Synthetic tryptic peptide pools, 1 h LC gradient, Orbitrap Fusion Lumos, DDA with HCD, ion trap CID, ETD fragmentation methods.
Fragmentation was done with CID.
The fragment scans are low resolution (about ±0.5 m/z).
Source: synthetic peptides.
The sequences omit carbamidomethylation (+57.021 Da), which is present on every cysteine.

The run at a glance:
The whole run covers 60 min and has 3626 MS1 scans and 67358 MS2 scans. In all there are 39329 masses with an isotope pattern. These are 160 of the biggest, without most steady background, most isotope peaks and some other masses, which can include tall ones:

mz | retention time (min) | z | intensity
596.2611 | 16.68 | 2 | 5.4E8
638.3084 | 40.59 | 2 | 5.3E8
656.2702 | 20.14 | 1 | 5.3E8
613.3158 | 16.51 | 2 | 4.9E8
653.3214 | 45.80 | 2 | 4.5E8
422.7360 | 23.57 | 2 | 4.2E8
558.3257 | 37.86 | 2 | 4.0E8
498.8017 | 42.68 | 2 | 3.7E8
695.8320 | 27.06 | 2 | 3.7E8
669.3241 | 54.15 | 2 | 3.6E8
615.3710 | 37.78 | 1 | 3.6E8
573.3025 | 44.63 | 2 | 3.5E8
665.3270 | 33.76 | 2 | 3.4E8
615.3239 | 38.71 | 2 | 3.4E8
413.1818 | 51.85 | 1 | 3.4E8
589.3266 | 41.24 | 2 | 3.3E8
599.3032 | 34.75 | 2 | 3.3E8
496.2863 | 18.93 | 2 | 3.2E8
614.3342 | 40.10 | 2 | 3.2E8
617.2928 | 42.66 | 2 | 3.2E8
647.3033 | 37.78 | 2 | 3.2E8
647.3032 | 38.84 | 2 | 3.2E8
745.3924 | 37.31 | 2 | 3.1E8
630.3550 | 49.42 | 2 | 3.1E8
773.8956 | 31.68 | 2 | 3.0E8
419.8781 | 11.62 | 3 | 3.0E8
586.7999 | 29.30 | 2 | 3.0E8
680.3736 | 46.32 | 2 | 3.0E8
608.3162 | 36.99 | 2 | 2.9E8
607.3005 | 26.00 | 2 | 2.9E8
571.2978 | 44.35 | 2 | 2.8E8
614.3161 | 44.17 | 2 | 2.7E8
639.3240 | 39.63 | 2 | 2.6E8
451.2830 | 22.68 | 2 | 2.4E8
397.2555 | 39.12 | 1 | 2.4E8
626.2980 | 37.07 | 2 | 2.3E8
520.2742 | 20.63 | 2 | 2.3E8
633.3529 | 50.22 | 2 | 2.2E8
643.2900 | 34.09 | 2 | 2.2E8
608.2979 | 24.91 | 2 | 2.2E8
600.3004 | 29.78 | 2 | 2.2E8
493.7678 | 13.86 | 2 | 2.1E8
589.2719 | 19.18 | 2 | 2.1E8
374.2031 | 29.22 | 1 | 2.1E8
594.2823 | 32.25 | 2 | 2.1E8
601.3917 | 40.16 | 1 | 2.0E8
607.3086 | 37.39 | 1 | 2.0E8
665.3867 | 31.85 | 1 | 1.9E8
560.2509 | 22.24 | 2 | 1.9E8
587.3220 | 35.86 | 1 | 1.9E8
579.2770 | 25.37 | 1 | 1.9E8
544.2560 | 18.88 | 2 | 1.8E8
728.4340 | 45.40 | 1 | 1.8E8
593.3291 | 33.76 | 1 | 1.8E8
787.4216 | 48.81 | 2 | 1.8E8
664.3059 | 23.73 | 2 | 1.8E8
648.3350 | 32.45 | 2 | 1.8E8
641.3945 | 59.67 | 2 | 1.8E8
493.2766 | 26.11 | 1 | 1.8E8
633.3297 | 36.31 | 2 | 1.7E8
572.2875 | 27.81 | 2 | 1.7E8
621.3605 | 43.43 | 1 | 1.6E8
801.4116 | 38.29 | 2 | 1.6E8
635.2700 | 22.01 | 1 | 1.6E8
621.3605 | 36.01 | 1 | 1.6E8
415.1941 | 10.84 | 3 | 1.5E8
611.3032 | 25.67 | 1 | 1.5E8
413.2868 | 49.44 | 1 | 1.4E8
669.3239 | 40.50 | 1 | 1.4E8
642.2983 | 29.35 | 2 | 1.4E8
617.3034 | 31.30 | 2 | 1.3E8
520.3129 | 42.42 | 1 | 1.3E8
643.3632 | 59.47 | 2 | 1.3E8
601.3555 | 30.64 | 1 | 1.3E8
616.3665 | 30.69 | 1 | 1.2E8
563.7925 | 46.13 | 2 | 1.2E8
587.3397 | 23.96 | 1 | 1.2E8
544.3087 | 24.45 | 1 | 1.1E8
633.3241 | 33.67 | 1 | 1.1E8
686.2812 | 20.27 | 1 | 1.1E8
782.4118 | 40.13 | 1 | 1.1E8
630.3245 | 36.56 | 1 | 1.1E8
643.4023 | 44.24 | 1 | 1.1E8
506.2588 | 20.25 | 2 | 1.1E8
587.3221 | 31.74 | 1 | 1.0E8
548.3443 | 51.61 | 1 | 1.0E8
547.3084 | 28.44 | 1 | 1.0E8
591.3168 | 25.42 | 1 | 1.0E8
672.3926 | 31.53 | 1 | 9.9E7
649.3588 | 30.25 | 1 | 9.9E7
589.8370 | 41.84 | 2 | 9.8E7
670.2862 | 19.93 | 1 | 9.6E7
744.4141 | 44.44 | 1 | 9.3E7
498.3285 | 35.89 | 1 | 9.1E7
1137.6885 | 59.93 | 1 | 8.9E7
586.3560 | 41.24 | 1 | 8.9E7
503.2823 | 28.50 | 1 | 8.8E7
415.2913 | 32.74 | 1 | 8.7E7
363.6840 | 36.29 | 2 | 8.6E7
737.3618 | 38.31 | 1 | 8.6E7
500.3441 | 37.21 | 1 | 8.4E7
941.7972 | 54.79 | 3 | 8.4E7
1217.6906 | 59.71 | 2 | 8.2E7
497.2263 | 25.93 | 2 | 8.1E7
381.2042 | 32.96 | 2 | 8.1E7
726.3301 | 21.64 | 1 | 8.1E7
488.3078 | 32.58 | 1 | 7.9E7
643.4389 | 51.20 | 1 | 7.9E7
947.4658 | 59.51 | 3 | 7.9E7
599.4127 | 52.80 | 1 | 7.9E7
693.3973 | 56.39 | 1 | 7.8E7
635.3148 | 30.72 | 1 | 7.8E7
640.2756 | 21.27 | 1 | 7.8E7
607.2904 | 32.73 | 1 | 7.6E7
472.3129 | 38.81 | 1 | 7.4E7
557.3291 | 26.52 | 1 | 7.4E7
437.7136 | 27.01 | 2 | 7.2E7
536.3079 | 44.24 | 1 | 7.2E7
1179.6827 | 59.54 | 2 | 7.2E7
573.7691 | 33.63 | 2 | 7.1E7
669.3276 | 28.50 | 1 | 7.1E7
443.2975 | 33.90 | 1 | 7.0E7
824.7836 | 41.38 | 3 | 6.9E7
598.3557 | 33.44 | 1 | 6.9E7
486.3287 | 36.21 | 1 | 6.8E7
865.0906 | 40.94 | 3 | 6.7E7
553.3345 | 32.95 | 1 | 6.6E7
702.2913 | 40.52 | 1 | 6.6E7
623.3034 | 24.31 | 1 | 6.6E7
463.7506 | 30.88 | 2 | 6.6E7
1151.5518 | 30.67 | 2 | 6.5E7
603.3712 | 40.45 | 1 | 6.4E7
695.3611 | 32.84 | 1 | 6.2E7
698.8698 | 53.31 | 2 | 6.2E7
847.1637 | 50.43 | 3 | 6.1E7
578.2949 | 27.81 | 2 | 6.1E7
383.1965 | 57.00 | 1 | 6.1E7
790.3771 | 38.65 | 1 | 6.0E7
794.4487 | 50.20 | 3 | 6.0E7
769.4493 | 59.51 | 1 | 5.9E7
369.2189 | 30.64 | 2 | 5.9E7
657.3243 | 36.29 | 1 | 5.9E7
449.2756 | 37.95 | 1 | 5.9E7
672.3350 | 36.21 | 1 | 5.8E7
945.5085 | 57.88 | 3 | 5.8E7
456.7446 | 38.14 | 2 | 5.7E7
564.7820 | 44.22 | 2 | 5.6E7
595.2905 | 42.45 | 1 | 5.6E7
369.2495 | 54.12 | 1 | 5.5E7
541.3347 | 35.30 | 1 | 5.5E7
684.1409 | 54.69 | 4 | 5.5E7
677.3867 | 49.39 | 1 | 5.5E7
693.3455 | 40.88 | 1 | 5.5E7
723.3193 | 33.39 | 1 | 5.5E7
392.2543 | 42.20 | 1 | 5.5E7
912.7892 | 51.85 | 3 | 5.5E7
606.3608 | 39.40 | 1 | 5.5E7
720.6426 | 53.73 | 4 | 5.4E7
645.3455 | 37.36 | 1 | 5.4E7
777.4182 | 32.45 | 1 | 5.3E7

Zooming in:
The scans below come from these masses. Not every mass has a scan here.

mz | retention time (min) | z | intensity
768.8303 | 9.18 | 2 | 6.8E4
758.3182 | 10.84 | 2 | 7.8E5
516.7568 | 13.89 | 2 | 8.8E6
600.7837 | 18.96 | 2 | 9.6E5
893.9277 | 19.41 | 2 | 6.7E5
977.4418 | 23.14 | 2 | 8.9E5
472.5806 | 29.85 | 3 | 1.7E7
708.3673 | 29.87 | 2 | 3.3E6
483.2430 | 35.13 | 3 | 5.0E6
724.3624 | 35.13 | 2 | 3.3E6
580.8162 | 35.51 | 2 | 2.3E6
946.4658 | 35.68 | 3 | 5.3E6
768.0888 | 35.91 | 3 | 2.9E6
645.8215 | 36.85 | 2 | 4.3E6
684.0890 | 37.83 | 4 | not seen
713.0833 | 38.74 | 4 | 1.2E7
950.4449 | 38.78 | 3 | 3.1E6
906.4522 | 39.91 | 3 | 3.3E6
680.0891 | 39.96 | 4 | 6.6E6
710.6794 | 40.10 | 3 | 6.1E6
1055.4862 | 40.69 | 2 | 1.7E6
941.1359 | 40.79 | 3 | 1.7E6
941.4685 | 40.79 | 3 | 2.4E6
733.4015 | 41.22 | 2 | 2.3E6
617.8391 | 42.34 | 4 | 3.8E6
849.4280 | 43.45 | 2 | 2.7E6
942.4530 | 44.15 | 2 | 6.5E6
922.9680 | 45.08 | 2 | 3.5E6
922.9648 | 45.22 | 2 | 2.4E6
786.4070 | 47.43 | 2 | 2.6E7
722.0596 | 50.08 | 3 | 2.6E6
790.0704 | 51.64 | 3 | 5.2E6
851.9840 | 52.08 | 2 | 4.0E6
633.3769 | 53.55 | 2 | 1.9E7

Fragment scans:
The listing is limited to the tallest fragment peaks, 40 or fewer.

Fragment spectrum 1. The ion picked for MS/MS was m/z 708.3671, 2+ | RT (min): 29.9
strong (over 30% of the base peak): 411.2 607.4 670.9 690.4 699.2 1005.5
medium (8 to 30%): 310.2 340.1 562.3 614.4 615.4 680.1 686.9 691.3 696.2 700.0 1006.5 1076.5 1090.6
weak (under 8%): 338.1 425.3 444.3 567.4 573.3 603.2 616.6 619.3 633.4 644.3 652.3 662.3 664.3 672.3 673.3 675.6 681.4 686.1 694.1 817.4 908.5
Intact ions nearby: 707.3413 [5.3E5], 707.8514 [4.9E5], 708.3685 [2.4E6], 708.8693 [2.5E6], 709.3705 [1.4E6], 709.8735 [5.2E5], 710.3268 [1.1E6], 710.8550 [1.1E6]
Peak annotations: 425.3 -> y(4), 908.5 -> y(9), 1005.5 -> y(10), 1076.5 -> y(11), 607.4 -> y(12)^2+, 340.1 -> b(3), 411.2 -> b(4), 662.3 -> b(7), 1090.6 -> b(11), 614.4 -> b(12)^2+, 670.9 -> b(13)^2+, 644.3 -> b(7)-18, 699.2 -> precursor-18^2+, 1006.5 -> y(10) isotope
Candidate sequences:
1. TTHAPPGDTLVHLG - 99%

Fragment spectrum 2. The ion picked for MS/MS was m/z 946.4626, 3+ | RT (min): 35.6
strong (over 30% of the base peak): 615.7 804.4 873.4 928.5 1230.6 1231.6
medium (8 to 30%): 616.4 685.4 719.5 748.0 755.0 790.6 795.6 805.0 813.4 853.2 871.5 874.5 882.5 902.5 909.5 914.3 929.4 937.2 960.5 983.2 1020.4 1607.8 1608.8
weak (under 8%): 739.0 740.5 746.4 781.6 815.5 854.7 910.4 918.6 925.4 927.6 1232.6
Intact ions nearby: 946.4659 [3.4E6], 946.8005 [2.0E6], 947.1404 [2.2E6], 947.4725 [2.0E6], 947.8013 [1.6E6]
Peak annotations: 873.4 -> y(7), 1020.4 -> y(8), 1230.6 -> y(10), 615.7 -> y(10)^2+, 790.6 -> b(7), 960.5 -> b(9), 719.5 -> b(13)^2+, 755.0 -> b(14)^2+, 1607.8 -> b(15), 804.4 -> b(15)^2+, 853.2 -> b(16)^2+, 909.5 -> b(17)^2+, 983.2 -> b(18)^2+, 795.6 -> b(15)-18^2+, 874.5 -> y(7) isotope, 1231.6 -> y(10) isotope, 1608.8 -> b(15) isotope
Candidate sequences:
1. HIQQVALGISENM(ox)AVPLM(ox)PDQQEEK - 90%

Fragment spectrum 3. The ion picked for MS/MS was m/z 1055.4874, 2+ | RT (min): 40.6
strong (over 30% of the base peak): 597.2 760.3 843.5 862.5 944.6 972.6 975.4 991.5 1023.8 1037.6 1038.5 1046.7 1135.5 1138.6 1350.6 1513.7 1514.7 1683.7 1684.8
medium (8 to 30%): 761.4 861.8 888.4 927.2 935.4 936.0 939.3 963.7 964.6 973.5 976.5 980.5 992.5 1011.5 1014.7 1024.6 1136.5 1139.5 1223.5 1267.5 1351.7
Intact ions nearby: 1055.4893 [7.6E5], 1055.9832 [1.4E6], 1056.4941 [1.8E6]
Peak annotations: 597.2 -> y(6), 760.3 -> y(7), 888.4 -> y(8), 975.4 -> y(9), 1138.6 -> y(10), 1267.5 -> y(11), 843.5 -> b(9), 972.6 -> b(10), 1135.5 -> b(11), 1350.6 -> b(13), 1513.7 -> b(14), 1683.7 -> b(16), 944.6 -> b(18)^2+, 1046.7 -> precursor-18^2+, 761.4 -> y(7) isotope, 1136.5 -> b(11) isotope, 1139.5 -> y(10) isotope, 1351.7 -> b(13) isotope, 1514.7 -> b(14) isotope, 1684.8 -> b(16) isotope
Candidate sequences:
1. GTTGAPKMVEYSQYGLGM(ox)GF - 99%

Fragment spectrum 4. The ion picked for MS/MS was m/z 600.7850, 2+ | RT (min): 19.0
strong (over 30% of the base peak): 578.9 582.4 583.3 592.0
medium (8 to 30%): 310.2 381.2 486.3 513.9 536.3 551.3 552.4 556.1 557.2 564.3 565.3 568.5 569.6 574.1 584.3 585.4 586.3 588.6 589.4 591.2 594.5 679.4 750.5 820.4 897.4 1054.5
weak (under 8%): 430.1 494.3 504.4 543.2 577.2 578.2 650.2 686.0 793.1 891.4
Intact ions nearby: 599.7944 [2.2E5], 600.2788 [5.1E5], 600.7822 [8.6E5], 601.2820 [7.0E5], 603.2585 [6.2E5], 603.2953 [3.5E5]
Peak annotations: 310.2 -> y(2), 381.2 -> y(3), 494.3 -> y(4), 551.3 -> y(5), 679.4 -> y(6), 750.5 -> y(7), 897.4 -> y(8), 513.9 -> y(9)^2+, 557.2 -> y(10)^2+, 650.2 -> b(6), 820.4 -> b(8), 891.4 -> b(9), 1054.5 -> b(10), 592.0 -> precursor-18^2+, 552.4 -> y(5) isotope
Candidate sequences:
1. SSEM(ox)AQGLAYK - 90%

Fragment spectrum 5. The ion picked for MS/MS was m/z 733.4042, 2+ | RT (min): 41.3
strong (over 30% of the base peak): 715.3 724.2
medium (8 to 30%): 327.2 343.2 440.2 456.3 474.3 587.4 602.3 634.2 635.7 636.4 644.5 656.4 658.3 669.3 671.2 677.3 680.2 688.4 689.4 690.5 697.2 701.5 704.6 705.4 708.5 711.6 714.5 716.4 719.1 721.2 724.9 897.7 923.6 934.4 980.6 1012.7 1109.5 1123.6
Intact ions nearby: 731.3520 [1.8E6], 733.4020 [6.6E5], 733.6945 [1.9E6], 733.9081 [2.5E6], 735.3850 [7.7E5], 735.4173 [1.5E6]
Peak annotations: 343.2 -> y(3), 456.3 -> y(4), 656.4 -> y(6), 923.6 -> y(9), 980.6 -> y(10), 1109.5 -> y(11), 697.2 -> b(7), 1123.6 -> b(11), 669.3 -> a(7) or y(13)^2+, 724.2 -> precursor-18^2+
Candidate sequences:
1. QDIEGPGLSILPAR - 99%

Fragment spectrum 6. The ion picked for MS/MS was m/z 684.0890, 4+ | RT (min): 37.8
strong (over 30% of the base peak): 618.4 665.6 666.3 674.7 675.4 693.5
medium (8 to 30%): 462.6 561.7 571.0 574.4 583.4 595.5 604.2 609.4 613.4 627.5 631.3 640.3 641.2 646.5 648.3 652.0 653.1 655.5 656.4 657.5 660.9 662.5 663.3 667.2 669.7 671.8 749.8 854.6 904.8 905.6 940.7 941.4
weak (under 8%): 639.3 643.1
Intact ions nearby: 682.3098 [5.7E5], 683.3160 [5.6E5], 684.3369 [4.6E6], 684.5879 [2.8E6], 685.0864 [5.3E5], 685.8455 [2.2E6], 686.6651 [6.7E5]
Peak annotations: 618.4 -> y(5), 693.5 -> y(12)^2+, 749.8 -> y(13)^2+, 631.3 -> b(6), 561.7 -> b(10)^2+, 674.7 -> b(12)^2+
Candidate sequences:
1. TAM(ox)SSHFTQDLLPEQGIQDAFPKR - 90%

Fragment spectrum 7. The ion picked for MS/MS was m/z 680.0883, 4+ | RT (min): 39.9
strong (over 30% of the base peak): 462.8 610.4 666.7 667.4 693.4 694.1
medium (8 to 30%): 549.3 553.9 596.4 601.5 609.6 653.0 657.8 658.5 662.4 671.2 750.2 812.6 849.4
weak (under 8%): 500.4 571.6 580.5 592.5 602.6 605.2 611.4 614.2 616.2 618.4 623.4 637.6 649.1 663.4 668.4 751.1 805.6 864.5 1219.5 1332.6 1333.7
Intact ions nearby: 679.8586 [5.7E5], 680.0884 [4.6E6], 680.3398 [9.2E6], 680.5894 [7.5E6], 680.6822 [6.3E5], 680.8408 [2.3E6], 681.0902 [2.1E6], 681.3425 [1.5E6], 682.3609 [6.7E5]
Against scan 6, this peptide measures about 16.00 Da lighter. Shared peaks include scan 6's y(5), y(12)^2+ and y(13)^2+. Moved by the same mass, divided by the ion's charge: scan 6's b(10)^2+ to 553.9, b(12)^2+ to 666.7.
Peak annotations: 618.4 -> y(5), 580.5 -> y(10)^2+, 693.4 -> y(12)^2+, 462.8 -> y(12)^3+, 750.2 -> y(13)^2+, 500.4 -> y(13)^3+, 653.0 -> y(17)^3+, 805.6 -> y(21)^3+, 849.4 -> y(22)^3+, 553.9 -> b(10)^2+, 1219.5 -> b(11), 610.4 -> b(11)^2+, 1332.6 -> b(12), 666.7 -> b(12)^2+, 657.8 -> b(12)-18^2+, 601.5 -> b(11)-18^2+ or y(5)-17, 1333.7 -> b(12) isotope
Candidate sequences:
1. TAMSSHFTQDLLPEQGIQDAFPKR - 90%

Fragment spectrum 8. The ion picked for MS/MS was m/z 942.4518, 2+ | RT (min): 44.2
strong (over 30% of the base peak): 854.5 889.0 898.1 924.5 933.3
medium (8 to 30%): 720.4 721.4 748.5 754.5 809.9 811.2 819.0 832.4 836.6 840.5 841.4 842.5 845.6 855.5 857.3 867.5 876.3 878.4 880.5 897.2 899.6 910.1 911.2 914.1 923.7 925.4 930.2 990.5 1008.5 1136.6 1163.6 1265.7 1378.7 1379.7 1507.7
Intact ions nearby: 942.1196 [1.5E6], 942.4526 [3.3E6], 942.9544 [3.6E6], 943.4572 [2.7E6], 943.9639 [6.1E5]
Peak annotations: 748.5 -> y(7), 1163.6 -> y(11), 721.4 -> b(6), 1008.5 -> b(9), 1136.6 -> b(10), 1265.7 -> b(11), 1378.7 -> b(12), 1507.7 -> b(13), 754.5 -> b(13)^2+, 854.5 -> b(15)^2+, 898.1 -> b(16)^2+, 878.4 -> b(8)-17, 990.5 -> b(9)-18, 889.0 -> b(16)-18^2+, 933.3 -> precursor-18^2+, 1379.7 -> b(12) isotope
Candidate sequences:
1. DVQHLQSSLQELEEASA - 99%

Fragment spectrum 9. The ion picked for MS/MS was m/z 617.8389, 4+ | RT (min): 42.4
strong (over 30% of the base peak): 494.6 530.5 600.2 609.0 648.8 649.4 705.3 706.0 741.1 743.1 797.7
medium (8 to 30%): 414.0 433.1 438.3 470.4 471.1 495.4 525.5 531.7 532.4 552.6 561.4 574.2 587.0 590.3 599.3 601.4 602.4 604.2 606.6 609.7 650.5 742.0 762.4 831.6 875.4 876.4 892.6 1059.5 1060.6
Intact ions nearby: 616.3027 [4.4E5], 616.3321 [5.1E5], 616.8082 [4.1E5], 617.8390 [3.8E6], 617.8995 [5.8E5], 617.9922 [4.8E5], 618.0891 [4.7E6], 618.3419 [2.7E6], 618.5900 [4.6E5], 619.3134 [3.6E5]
Peak annotations: 648.8 -> y(12)^2+, 433.1 -> y(12)^3+, 741.1 -> y(14)^2+, 494.6 -> y(14)^3+, 797.7 -> y(15)^2+, 762.4 -> b(6), 875.4 -> b(7), 1059.5 -> b(9), 530.5 -> b(9)^2+, 606.6 -> b(11)-18^2+, 892.6 -> b(16)-18^2+, 705.3 -> y(13)^2+ or b(19)^3+, 743.1 -> y(20)^3+ or b(20)^3+, 876.4 -> b(7) isotope, 1060.6 -> b(9) isotope
Candidate sequences:
1. LENYQNLLALGPPLHKPDVISH - 90%

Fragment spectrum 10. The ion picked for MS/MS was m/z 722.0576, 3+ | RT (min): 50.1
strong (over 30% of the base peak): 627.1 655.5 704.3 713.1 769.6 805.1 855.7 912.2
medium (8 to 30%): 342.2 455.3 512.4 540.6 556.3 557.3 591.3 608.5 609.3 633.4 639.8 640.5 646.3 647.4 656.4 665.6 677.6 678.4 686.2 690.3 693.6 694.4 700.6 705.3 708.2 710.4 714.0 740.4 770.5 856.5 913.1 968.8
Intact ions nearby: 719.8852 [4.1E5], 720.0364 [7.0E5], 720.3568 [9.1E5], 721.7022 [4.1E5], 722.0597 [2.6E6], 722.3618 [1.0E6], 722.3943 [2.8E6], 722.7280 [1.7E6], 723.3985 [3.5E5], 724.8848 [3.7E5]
Peak annotations: 655.5 -> y(13)^2+, 713.1 -> y(14)^2+, 805.1 -> y(16)^2+, 855.7 -> y(17)^2+, 912.2 -> y(18)^2+, 608.5 -> y(18)^3+, 968.8 -> y(19)^2+, 342.2 -> b(3), 455.3 -> b(4), 556.3 -> b(5), 740.4 -> b(7), 591.3 -> b(12)^2+, 609.3 -> b(6)-18 or y(5)-18, 627.1 -> y(12)^2+ or y(5), 646.3 -> y(19)^3+ or y(13)-18^2+, 769.6 -> y(15)^2+ or b(16)^2+
Candidate sequences:
1. DLLLTALDGGDPVLSGTTHIR - 90%

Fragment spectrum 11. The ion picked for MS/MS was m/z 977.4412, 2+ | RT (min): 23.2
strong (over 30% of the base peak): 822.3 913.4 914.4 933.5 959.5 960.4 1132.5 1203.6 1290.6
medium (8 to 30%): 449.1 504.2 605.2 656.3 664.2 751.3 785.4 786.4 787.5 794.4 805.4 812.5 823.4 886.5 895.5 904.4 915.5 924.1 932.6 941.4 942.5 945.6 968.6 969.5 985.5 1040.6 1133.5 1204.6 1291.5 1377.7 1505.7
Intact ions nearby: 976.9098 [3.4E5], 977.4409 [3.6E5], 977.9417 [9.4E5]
Peak annotations: 449.1 -> y(5), 664.2 -> y(7), 751.3 -> y(8), 822.3 -> y(9), 969.5 -> y(10), 656.3 -> b(5), 785.4 -> b(6), 985.5 -> b(8), 1132.5 -> b(9), 1203.6 -> b(10), 1290.6 -> b(11), 1377.7 -> b(12), 1505.7 -> b(13), 904.4 -> b(16)^2+, 805.4 -> y(9)-17, 886.5 -> a(7), 968.6 -> precursor-18^2+, 786.4 -> b(6) isotope, 823.4 -> y(9) isotope, 1133.5 -> b(9) isotope, 1204.6 -> b(10) isotope, 1291.5 -> b(11) isotope
Candidate sequences:
1. LQREEEEAFASSQSSQGA - 99%

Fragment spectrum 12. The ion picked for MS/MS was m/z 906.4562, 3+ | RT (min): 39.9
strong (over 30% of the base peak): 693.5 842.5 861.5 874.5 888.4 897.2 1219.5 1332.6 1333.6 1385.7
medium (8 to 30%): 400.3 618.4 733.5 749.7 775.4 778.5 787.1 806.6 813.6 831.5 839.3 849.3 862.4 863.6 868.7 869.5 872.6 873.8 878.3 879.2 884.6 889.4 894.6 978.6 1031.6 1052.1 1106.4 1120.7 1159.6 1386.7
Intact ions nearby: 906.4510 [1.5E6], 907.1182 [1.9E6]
The same neutral mass as scan 7, in a different charge state and at about the same time. The peaks in common include scan 7's b(11), b(12), y(5), y(12)^2+ and y(22)^3+.
Peak annotations: 400.3 -> y(3), 618.4 -> y(5), 733.5 -> y(6), 861.5 -> y(7), 1031.6 -> y(9), 1159.6 -> y(10), 1385.7 -> y(12), 693.5 -> y(12)^2+, 806.6 -> y(14)^2+, 978.6 -> y(17)^2+, 1052.1 -> y(18)^2+, 1120.7 -> y(19)^2+, 849.3 -> y(22)^3+, 1106.4 -> b(10), 1219.5 -> b(11), 1332.6 -> b(12), 872.6 -> b(16)^2+, 1333.6 -> b(12) isotope, 1386.7 -> y(12) isotope
Candidate sequences:
1. TAMSSHFTQDLLPEQGIQDAFPKR - 90%

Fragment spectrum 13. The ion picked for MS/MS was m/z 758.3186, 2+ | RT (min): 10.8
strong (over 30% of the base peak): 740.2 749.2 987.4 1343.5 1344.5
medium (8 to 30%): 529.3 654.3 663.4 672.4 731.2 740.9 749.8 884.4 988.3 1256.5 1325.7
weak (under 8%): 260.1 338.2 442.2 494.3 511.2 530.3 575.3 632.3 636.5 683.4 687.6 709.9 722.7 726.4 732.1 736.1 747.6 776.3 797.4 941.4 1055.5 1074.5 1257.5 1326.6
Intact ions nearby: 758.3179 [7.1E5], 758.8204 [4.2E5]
Peak annotations: 260.1 -> y(3), 575.3 -> y(8), 632.3 -> y(9), 776.3 -> y(11), 987.4 -> y(14), 1074.5 -> y(15), 442.2 -> b(4), 529.3 -> b(5), 683.4 -> b(7), 740.2 -> b(8), 797.4 -> b(9), 884.4 -> b(10), 941.4 -> b(11), 1055.5 -> b(13), 1256.5 -> b(16), 1343.5 -> b(17), 338.2 -> b(3)-17, 511.2 -> b(5)-18, 1325.7 -> b(17)-18, 749.2 -> precursor-18^2+, 530.3 -> b(5) isotope, 988.3 -> y(14) isotope, 1257.5 -> b(16) isotope, 1344.5 -> b(17) isotope
Candidate sequences:
1. QPESSPGGGSGGGGGSSPG - 99%

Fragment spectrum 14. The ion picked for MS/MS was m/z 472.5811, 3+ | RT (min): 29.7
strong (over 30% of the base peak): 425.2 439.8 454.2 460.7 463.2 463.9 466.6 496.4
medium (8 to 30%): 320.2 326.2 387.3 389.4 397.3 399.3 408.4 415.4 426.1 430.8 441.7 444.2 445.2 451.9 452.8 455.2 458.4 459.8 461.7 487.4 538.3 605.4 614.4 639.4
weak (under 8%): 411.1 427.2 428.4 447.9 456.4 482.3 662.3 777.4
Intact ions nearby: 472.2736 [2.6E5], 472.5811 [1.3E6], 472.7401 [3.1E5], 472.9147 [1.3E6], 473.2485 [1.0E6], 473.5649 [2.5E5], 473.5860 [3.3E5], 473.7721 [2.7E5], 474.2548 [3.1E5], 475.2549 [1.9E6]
Same neutral mass as scan 1, at another charge and at about the same time. The peaks in common include scan 1's b(4), b(7), b(12)^2+ and y(4).
Peak annotations: 326.2 -> y(3), 425.2 -> y(4), 538.3 -> y(5), 639.4 -> y(6), 320.2 -> y(6)^2+, 411.1 -> b(4), 662.3 -> b(7), 777.4 -> b(8), 389.4 -> b(8)^2+, 439.8 -> b(9)^2+, 496.4 -> b(10)^2+, 614.4 -> b(12)^2+, 430.8 -> b(9)-18^2+, 487.4 -> b(10)-18^2+, 605.4 -> b(6) or b(12)-18^2+, 466.6 -> precursor-18^3+, 426.1 -> y(4) isotope
Candidate sequences:
1. TTHAPPGDTLVHLG - 99%

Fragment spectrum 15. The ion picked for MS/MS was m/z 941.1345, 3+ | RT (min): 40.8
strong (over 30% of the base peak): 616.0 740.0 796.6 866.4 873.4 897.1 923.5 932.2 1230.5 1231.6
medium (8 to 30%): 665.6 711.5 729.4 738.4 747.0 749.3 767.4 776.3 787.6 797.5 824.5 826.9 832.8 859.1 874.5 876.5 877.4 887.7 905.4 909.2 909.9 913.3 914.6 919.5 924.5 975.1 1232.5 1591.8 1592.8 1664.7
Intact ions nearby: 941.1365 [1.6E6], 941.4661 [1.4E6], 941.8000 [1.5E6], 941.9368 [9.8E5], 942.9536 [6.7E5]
Compared with scan 2, this peptide measures about 15.98 Da lighter. The peaks in common include scan 2's y(7), y(10) and y(10)^2+. Shifted by that mass, divided by the ion's charge: scan 2's b(13)^2+ to 711.5, b(14)^2+ to 747.0, b(15) to 1591.8, b(15)^2+ to 796.6, b(18)^2+ to 975.1.
Peak annotations: 776.3 -> y(6), 873.4 -> y(7), 1230.5 -> y(10), 616.0 -> y(10)^2+, 665.6 -> y(11)^2+, 887.7 -> y(15)^2+, 711.5 -> b(13)^2+, 747.0 -> b(14)^2+, 1591.8 -> b(15), 796.6 -> b(15)^2+, 975.1 -> b(18)^2+, 787.6 -> b(15)-18^2+, 874.5 -> y(7) isotope, 1231.6 -> y(10) isotope, 1592.8 -> b(15) isotope
Candidate sequences:
1. HIQQVALGISENMAVPLM(ox)PDQQEEK - 90%

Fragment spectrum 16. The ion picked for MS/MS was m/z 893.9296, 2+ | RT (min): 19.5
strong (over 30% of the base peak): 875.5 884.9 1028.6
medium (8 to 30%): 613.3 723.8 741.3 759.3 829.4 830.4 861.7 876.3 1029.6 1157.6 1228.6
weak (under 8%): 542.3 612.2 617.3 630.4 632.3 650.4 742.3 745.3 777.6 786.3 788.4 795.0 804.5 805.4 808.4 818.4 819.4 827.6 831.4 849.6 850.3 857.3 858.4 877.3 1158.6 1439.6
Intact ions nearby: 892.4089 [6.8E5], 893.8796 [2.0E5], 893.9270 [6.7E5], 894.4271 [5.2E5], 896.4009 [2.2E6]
Peak annotations: 617.3 -> y(5), 745.3 -> y(6), 1028.6 -> y(9), 1157.6 -> y(10), 1228.6 -> y(11), 650.4 -> y(12)^2+, 630.4 -> b(6), 759.3 -> b(7), 857.3 -> y(7)-17, 542.3 -> b(5)-17, 612.2 -> b(6)-18, 613.3 -> b(6)-17, 741.3 -> b(7)-18, 884.9 -> precursor-18^2+, 1029.6 -> y(9) isotope, 1158.6 -> y(10) isotope
Candidate sequences:
1. QTEEAAEPGEQLQTQK - 90%

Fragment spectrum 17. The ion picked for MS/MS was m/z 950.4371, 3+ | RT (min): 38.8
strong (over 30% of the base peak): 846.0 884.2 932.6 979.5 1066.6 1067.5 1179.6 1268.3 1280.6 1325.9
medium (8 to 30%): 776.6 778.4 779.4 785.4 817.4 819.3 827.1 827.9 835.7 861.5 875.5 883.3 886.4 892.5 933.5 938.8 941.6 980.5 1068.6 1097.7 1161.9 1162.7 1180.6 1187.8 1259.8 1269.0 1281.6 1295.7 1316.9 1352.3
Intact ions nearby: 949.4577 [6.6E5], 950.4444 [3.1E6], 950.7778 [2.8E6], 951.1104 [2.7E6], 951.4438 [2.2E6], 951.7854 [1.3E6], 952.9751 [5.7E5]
Peak annotations: 778.4 -> y(6), 892.5 -> y(7), 979.5 -> y(8), 1066.6 -> y(9), 1179.6 -> y(10), 1280.6 -> y(11), 1097.7 -> y(19)^2+, 1161.9 -> y(20)^2+, 1268.3 -> y(22)^2+, 846.0 -> y(22)^3+, 1325.9 -> y(23)^2+, 884.2 -> y(23)^3+, 785.4 -> b(14)^2+, 1295.7 -> b(23)^2+, 1352.3 -> b(24)^2+, 827.1 -> b(15)-18^2+, 980.5 -> y(8) isotope, 1067.5 -> y(9) isotope, 1180.6 -> y(10) isotope, 1281.6 -> y(11) isotope
Candidate sequences:
1. AQDPDEGHNSIQNYTISSNSFFHIK - 90%

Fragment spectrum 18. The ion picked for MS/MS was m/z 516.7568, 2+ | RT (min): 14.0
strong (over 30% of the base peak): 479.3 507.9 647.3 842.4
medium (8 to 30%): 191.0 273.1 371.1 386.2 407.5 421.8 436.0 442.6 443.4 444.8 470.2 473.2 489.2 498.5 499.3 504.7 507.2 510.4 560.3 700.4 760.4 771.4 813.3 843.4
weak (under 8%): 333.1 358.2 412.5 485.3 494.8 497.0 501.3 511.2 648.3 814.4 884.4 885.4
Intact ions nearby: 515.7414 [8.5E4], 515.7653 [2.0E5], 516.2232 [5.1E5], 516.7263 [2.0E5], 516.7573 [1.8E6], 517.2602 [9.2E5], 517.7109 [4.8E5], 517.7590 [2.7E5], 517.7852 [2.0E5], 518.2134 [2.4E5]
Peak annotations: 191.0 -> y(2), 333.1 -> y(4), 489.2 -> y(5), 560.3 -> y(6), 647.3 -> y(7), 760.4 -> y(8), 444.8 -> y(9)^2+, 273.1 -> b(3), 386.2 -> b(4), 473.2 -> b(5), 700.4 -> b(7), 771.4 -> b(8), 842.4 -> b(9), 421.8 -> b(9)^2+, 358.2 -> a(4), 479.3 -> b(10)^2+ or y(10)-18^2+, 507.9 -> precursor-18^2+, 648.3 -> y(7) isotope, 843.4 -> b(9) isotope
Candidate sequences:
1. GSQLSARAADG - 99%

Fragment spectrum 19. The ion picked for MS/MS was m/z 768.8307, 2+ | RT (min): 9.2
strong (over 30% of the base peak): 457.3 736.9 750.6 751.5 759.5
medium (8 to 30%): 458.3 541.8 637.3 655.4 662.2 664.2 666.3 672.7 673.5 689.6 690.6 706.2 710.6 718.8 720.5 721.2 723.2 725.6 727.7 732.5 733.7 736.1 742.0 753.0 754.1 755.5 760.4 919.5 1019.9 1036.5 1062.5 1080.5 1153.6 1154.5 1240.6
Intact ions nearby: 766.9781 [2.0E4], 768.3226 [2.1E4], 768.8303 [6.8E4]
Peak annotations: 457.3 -> y(4), 919.5 -> y(8), 1153.6 -> y(10), 1240.6 -> y(11), 720.5 -> y(14)^2+, 1080.5 -> b(11), 655.4 -> y(6)-17, 1062.5 -> b(11)-18, 759.5 -> precursor-18^2+, 458.3 -> y(4) isotope, 1154.5 -> y(10) isotope
Candidate sequences:
1. PGAASSM(ox)SCSQPGQR - 90%

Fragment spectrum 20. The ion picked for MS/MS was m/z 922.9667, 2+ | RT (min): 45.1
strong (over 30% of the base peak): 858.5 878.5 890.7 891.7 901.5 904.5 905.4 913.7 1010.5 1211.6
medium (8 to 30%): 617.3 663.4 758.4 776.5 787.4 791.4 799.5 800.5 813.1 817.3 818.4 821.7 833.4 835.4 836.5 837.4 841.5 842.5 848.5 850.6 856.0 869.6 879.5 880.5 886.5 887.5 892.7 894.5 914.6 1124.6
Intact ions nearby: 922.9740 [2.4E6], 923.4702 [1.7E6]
Peak annotations: 842.5 -> y(7), 1010.5 -> y(9), 1124.6 -> y(10), 1211.6 -> y(11), 894.5 -> y(16)^2+, 835.4 -> b(8), 878.5 -> b(16)^2+, 617.3 -> b(6)-17, 818.4 -> b(8)-17
Candidate sequences:
1. GYVSNISNPANFHIQLA - 99%

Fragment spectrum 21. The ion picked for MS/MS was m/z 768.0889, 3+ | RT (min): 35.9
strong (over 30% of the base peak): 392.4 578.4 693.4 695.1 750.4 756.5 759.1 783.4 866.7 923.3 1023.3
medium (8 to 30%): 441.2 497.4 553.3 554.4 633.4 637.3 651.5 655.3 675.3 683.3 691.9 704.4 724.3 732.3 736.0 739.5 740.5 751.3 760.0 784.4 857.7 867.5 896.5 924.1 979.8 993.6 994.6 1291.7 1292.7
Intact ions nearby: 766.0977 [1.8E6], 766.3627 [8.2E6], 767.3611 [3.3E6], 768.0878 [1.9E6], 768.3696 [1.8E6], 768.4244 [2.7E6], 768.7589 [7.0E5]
Peak annotations: 783.4 -> y(7), 392.4 -> y(7)^2+, 896.5 -> y(8), 993.6 -> y(9), 1291.7 -> y(12), 695.1 -> y(13)^2+, 866.7 -> y(17)^2+, 578.4 -> y(17)^3+, 923.3 -> y(18)^2+, 979.8 -> y(19)^2+, 1023.3 -> y(20)^2+, 756.5 -> b(7), 655.3 -> b(13)^2+, 637.3 -> y(12)-18^2+, 857.7 -> y(17)-18^2+, 441.2 -> b(4)-17, 553.3 -> b(5)-18, 497.4 -> y(9)^2+ or y(14)^3+, 784.4 -> y(7) isotope, 994.6 -> y(9) isotope, 1292.7 -> y(12) isotope
Candidate sequences:
1. QESILGQGTPGLQPLPGTPRQK - 90%

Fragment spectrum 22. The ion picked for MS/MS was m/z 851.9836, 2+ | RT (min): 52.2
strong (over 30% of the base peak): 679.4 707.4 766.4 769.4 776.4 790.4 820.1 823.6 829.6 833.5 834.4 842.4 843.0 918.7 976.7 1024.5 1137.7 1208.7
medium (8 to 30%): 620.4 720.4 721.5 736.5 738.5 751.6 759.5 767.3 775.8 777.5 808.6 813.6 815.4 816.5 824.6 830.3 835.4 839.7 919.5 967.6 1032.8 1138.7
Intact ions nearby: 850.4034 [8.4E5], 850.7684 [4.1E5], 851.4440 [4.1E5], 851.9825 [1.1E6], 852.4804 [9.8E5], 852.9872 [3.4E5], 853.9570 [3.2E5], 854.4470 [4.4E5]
Peak annotations: 620.4 -> y(6), 707.4 -> y(7), 967.6 -> y(9), 1024.5 -> y(10), 1137.7 -> y(11), 1208.7 -> y(12), 738.5 -> y(15)^2+, 679.4 -> b(7), 736.5 -> b(8), 843.0 -> precursor-18^2+, 1138.7 -> y(11) isotope
Candidate sequences:
1. NIPAVALGIFSGGIVM(ox)K - 90%

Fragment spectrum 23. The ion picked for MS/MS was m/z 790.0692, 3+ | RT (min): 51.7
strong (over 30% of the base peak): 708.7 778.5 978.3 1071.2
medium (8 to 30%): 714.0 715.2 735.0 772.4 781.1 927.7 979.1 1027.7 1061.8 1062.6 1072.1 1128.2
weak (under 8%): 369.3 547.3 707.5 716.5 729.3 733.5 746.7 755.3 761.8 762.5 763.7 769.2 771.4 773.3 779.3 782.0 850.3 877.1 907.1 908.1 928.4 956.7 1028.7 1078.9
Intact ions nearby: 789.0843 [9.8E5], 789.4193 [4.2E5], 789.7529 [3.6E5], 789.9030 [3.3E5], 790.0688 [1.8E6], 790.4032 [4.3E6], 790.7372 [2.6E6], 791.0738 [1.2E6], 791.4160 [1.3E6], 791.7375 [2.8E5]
Peak annotations: 547.3 -> y(4), 762.5 -> y(13)^2+, 877.1 -> y(15)^2+, 927.7 -> y(16)^2+, 978.3 -> y(17)^2+, 1027.7 -> y(18)^2+, 1071.2 -> y(19)^2+, 1128.2 -> y(20)^2+, 735.0 -> b(20)^3+
Candidate sequences:
1. INSVTTDNIGLLSQLDHPHFF - 90%

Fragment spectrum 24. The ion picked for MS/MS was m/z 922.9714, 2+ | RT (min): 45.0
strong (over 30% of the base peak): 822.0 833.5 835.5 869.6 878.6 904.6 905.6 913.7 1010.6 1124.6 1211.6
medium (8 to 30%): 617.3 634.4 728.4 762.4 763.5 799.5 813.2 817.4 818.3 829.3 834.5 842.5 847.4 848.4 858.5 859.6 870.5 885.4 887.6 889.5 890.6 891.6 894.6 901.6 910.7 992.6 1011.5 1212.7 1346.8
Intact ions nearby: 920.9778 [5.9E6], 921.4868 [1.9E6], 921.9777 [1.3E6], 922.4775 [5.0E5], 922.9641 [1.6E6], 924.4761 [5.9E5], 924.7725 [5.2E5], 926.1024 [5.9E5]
The same precursor as scan 20 and at about the same time. The peaks in common include scan 20's b(8), b(16)^2+, y(7), y(9), y(10), y(11) and y(16)^2+.
Peak annotations: 728.4 -> y(6), 842.5 -> y(7), 1010.6 -> y(9), 1124.6 -> y(10), 1211.6 -> y(11), 763.5 -> y(14)^2+, 894.6 -> y(16)^2+, 634.4 -> b(6), 835.5 -> b(8), 822.0 -> b(15)^2+, 878.6 -> b(16)^2+, 617.3 -> b(6)-17, 817.4 -> b(8)-18, 818.3 -> b(8)-18 isotope, 1011.5 -> y(9) isotope, 1212.7 -> y(11) isotope
Candidate sequences:
1. GYVSNISNPANFHIQLA - 99%

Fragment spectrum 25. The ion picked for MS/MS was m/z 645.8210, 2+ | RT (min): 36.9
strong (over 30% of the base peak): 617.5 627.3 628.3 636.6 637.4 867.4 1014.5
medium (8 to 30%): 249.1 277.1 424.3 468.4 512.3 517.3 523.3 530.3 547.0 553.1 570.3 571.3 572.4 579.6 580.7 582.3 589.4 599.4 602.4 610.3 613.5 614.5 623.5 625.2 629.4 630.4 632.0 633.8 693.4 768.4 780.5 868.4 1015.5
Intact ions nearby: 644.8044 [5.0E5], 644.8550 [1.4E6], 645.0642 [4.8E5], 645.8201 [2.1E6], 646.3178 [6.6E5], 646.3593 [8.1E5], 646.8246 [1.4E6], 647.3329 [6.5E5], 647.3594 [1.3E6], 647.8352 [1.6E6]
Peak annotations: 523.3 -> y(4), 693.4 -> y(6), 780.5 -> y(7), 867.4 -> y(8), 1014.5 -> y(9), 277.1 -> b(2), 768.4 -> b(7), 249.1 -> a(2), 627.3 -> a(6), 424.3 -> y(3) or b(3), 636.6 -> precursor-18^2+, 868.4 -> y(8) isotope, 1015.5 -> y(9) isotope
Candidate sequences:
1. FEFSSGIVYNK - 99%

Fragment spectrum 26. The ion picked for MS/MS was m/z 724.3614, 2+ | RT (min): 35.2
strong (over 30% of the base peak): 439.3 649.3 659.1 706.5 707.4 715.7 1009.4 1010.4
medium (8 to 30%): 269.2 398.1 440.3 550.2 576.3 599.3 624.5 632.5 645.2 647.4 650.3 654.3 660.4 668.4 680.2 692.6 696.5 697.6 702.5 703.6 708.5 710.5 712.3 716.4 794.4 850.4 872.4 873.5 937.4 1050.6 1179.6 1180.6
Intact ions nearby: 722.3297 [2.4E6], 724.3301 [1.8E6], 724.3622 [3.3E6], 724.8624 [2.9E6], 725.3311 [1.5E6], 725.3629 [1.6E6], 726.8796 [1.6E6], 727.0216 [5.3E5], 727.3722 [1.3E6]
Peak annotations: 439.3 -> y(4), 576.3 -> y(5), 647.4 -> y(6), 794.4 -> y(7), 1050.6 -> y(9), 1179.6 -> y(10), 269.2 -> b(2), 398.1 -> b(3), 654.3 -> b(5), 872.4 -> b(7), 1009.4 -> b(8), 659.1 -> y(11)^2+ or b(11)^2+, 715.7 -> precursor-18^2+, 440.3 -> y(4) isotope, 873.5 -> b(7) isotope, 1180.6 -> y(10) isotope
Candidate sequences:
1. MHEQQFAHPPLL - 99%

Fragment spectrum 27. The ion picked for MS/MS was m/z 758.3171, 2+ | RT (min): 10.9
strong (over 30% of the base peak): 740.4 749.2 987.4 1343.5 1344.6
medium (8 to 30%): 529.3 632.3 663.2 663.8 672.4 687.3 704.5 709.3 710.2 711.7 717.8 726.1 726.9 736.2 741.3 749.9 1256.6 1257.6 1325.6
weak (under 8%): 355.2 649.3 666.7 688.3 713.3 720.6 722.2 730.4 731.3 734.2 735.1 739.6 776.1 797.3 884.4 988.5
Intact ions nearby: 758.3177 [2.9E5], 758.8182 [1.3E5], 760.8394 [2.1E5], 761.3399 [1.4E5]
The same precursor as scan 13 and at about the same time. Recurring here: that scan's b(5), b(8), b(9), b(10), b(16), b(17), y(9) and y(14).
Peak annotations: 632.3 -> y(9), 987.4 -> y(14), 355.2 -> b(3), 529.3 -> b(5), 740.4 -> b(8), 797.3 -> b(9), 884.4 -> b(10), 1256.6 -> b(16), 1343.5 -> b(17), 1325.6 -> b(17)-18, 749.2 -> precursor-18^2+, 741.3 -> b(8) isotope, 988.5 -> y(14) isotope, 1257.6 -> b(16) isotope, 1344.6 -> b(17) isotope
Candidate sequences:
1. QPESSPGGGSGGGGGSSPG - 90%

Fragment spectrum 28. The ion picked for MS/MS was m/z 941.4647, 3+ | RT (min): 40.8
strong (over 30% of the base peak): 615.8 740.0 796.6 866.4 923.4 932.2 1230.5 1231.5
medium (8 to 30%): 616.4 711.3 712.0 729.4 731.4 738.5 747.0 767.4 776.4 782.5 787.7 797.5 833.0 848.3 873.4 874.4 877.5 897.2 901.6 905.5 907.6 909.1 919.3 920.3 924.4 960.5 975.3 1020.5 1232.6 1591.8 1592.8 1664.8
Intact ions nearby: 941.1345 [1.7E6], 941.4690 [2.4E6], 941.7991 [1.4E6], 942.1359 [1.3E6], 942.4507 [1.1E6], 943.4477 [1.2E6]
Peak annotations: 776.4 -> y(6), 873.4 -> y(7), 1020.5 -> y(8), 1230.5 -> y(10), 615.8 -> y(10)^2+, 960.5 -> b(9), 711.3 -> b(13)^2+, 747.0 -> b(14)^2+, 1591.8 -> b(15), 796.6 -> b(15)^2+, 901.6 -> b(17)^2+, 975.3 -> b(18)^2+, 787.7 -> b(15)-18^2+, 874.4 -> y(7) isotope, 1231.5 -> y(10) isotope, 1592.8 -> b(15) isotope
Candidate sequences:
1. HIQQVALGISENMAVPLM(ox)PDQQEEK picked at isotope +1 - 75%
2. HIQQVALGISEN(deam)MAVPLM(ox)PDQQEEK - 5%
3. none of these - 20%
A deamidated peptide is hard to tell from a heavier isotope of the unmodified one.

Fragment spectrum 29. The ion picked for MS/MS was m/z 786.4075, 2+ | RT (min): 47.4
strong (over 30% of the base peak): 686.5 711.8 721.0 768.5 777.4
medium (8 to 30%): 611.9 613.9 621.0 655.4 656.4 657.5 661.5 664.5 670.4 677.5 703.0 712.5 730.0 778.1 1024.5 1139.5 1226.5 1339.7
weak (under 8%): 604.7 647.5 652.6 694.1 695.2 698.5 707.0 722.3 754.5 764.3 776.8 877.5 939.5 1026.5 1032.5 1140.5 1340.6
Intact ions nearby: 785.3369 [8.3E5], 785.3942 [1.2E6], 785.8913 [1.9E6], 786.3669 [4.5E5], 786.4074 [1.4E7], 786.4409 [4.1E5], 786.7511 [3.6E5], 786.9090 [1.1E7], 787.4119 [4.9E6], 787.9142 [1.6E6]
Peak annotations: 695.2 -> y(6), 1032.5 -> y(9), 686.5 -> y(12)^2+, 730.0 -> y(13)^2+, 764.3 -> b(7), 877.5 -> b(8), 1024.5 -> b(9), 1139.5 -> b(10), 1226.5 -> b(11), 613.9 -> b(11)^2+, 1339.7 -> b(12), 670.4 -> b(12)^2+, 677.5 -> y(12)-18^2+ or y(6)-18, 721.0 -> b(13)^2+ or y(13)-18^2+, 777.4 -> precursor-18^2+, 1140.5 -> b(10) isotope, 1340.6 -> b(12) isotope
Candidate sequences:
1. LSPNQSHLFDSLTL - 99%

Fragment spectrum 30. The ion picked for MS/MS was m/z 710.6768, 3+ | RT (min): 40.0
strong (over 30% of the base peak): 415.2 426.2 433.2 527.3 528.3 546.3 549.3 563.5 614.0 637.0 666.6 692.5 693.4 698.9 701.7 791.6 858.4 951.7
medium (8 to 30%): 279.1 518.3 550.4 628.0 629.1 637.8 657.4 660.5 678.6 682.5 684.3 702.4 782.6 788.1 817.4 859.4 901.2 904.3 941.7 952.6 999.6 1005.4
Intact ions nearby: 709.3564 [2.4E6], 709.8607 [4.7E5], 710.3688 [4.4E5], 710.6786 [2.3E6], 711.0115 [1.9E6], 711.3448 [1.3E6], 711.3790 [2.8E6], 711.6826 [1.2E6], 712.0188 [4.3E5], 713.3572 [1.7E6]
Peak annotations: 817.4 -> y(7), 904.3 -> y(8), 1005.4 -> y(9), 637.0 -> y(12)^2+, 791.6 -> y(15)^2+, 549.3 -> b(5), 858.4 -> b(8), 563.5 -> b(11)^2+, 614.0 -> b(12)^2+, 657.4 -> b(13)^2+, 788.1 -> b(15)^2+, 941.7 -> b(18)^2+, 666.6 -> b(19)^3+, 628.0 -> y(12)-18^2+ or b(18)^3+, 550.4 -> b(5) isotope, 859.4 -> b(8) isotope
Candidate sequences:
1. GHLLQPPDPGLTSNFGHLDD - 90%

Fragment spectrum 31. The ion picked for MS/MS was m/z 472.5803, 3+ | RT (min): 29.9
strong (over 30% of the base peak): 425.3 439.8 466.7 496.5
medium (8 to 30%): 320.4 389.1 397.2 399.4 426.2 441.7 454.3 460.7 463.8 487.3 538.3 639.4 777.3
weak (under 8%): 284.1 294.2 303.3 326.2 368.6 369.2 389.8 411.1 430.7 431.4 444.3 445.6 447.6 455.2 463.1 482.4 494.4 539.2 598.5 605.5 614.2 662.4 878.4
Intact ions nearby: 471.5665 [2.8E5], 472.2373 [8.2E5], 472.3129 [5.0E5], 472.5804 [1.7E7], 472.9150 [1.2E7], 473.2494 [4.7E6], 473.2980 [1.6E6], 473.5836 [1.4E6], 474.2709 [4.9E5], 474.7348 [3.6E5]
Same neutral mass as scan 1, in a different charge state and at about the same time. Shared peaks include that scan's b(4), b(7), b(12)^2+ and y(4).
Peak annotations: 326.2 -> y(3), 425.3 -> y(4), 538.3 -> y(5), 639.4 -> y(6), 320.4 -> y(6)^2+, 411.1 -> b(4), 303.3 -> b(6)^2+, 662.4 -> b(7), 777.3 -> b(8), 389.1 -> b(8)^2+, 878.4 -> b(9), 439.8 -> b(9)^2+, 496.5 -> b(10)^2+, 614.2 -> b(12)^2+, 397.2 -> y(8)-18^2+, 430.7 -> b(9)-18^2+, 487.3 -> b(10)-18^2+, 466.7 -> precursor-18^3+, 426.2 -> y(4) isotope, 539.2 -> y(5) isotope
Candidate sequences:
1. TTHAPPGDTLVHLG - 99%

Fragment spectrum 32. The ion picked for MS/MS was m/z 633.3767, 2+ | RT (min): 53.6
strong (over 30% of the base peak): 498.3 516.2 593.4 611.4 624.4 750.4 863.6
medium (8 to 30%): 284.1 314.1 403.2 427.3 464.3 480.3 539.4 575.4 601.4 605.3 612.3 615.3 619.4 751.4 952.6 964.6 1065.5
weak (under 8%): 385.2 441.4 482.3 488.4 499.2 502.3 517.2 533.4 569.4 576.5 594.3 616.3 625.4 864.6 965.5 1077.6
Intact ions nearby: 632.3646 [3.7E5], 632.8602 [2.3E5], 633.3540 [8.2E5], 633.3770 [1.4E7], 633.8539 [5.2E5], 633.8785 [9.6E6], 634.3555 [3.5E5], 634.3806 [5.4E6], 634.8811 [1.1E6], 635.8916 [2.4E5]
Peak annotations: 314.1 -> y(3), 427.3 -> y(4), 750.4 -> y(7), 863.6 -> y(8), 964.6 -> y(9), 1077.6 -> y(10), 539.4 -> y(10)^2+, 403.2 -> b(4), 516.2 -> b(5), 952.6 -> b(9), 619.4 -> y(6)-18, 284.1 -> b(3)-18, 385.2 -> b(4)-18, 498.3 -> b(5)-18, 611.4 -> b(6)-18, 488.4 -> a(5), 601.4 -> a(6), 624.4 -> precursor-18^2+, 517.2 -> b(5) isotope, 612.3 -> b(6)-18 isotope, 751.4 -> y(7) isotope, 864.6 -> y(8) isotope, 965.5 -> y(9) isotope
Candidate sequences:
1. STLTLIPLLGTH - 99%

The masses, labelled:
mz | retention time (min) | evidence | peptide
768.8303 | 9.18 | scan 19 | PGAASSM(ox)SCSQPGQR
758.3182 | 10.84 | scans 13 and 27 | QPESSPGGGSGGGGGSSPG
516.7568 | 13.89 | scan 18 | GSQLSARAADG
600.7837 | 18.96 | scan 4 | SSEM(ox)AQGLAYK
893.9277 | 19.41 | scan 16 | QTEEAAEPGEQLQTQK
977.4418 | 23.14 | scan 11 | LQREEEEAFASSQSSQGA
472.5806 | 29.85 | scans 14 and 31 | TTHAPPGDTLVHLG
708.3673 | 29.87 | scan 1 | TTHAPPGDTLVHLG
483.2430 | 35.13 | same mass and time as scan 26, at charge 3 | MHEQQFAHPPLL
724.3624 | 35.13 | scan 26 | MHEQQFAHPPLL
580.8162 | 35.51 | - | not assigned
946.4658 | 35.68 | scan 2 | HIQQVALGISENM(ox)AVPLM(ox)PDQQEEK
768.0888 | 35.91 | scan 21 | QESILGQGTPGLQPLPGTPRQK
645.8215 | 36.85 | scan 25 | FEFSSGIVYNK
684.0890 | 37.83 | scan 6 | TAM(ox)SSHFTQDLLPEQGIQDAFPKR
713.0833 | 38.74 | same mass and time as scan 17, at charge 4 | AQDPDEGHNSIQNYTISSNSFFHIK
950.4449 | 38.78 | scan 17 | AQDPDEGHNSIQNYTISSNSFFHIK
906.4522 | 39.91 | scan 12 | TAMSSHFTQDLLPEQGIQDAFPKR
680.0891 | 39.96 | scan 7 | TAMSSHFTQDLLPEQGIQDAFPKR
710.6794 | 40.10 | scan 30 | GHLLQPPDPGLTSNFGHLDD
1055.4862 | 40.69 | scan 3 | GTTGAPKMVEYSQYGLGM(ox)GF
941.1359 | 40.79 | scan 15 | HIQQVALGISENMAVPLM(ox)PDQQEEK
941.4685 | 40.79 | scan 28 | HIQQVALGISENMAVPLM(ox)PDQQEEK picked at isotope +1 (uncertain)
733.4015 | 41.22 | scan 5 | QDIEGPGLSILPAR
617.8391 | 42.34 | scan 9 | LENYQNLLALGPPLHKPDVISH
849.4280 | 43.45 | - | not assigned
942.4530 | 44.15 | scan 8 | DVQHLQSSLQELEEASA
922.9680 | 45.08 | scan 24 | GYVSNISNPANFHIQLA
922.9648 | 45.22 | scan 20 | GYVSNISNPANFHIQLA
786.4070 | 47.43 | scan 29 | LSPNQSHLFDSLTL
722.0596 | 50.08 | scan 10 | DLLLTALDGGDPVLSGTTHIR
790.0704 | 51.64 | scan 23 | INSVTTDNIGLLSQLDHPHFF
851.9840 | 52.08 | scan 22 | NIPAVALGIFSGGIVM(ox)K
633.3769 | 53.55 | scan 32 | STLTLIPLLGTH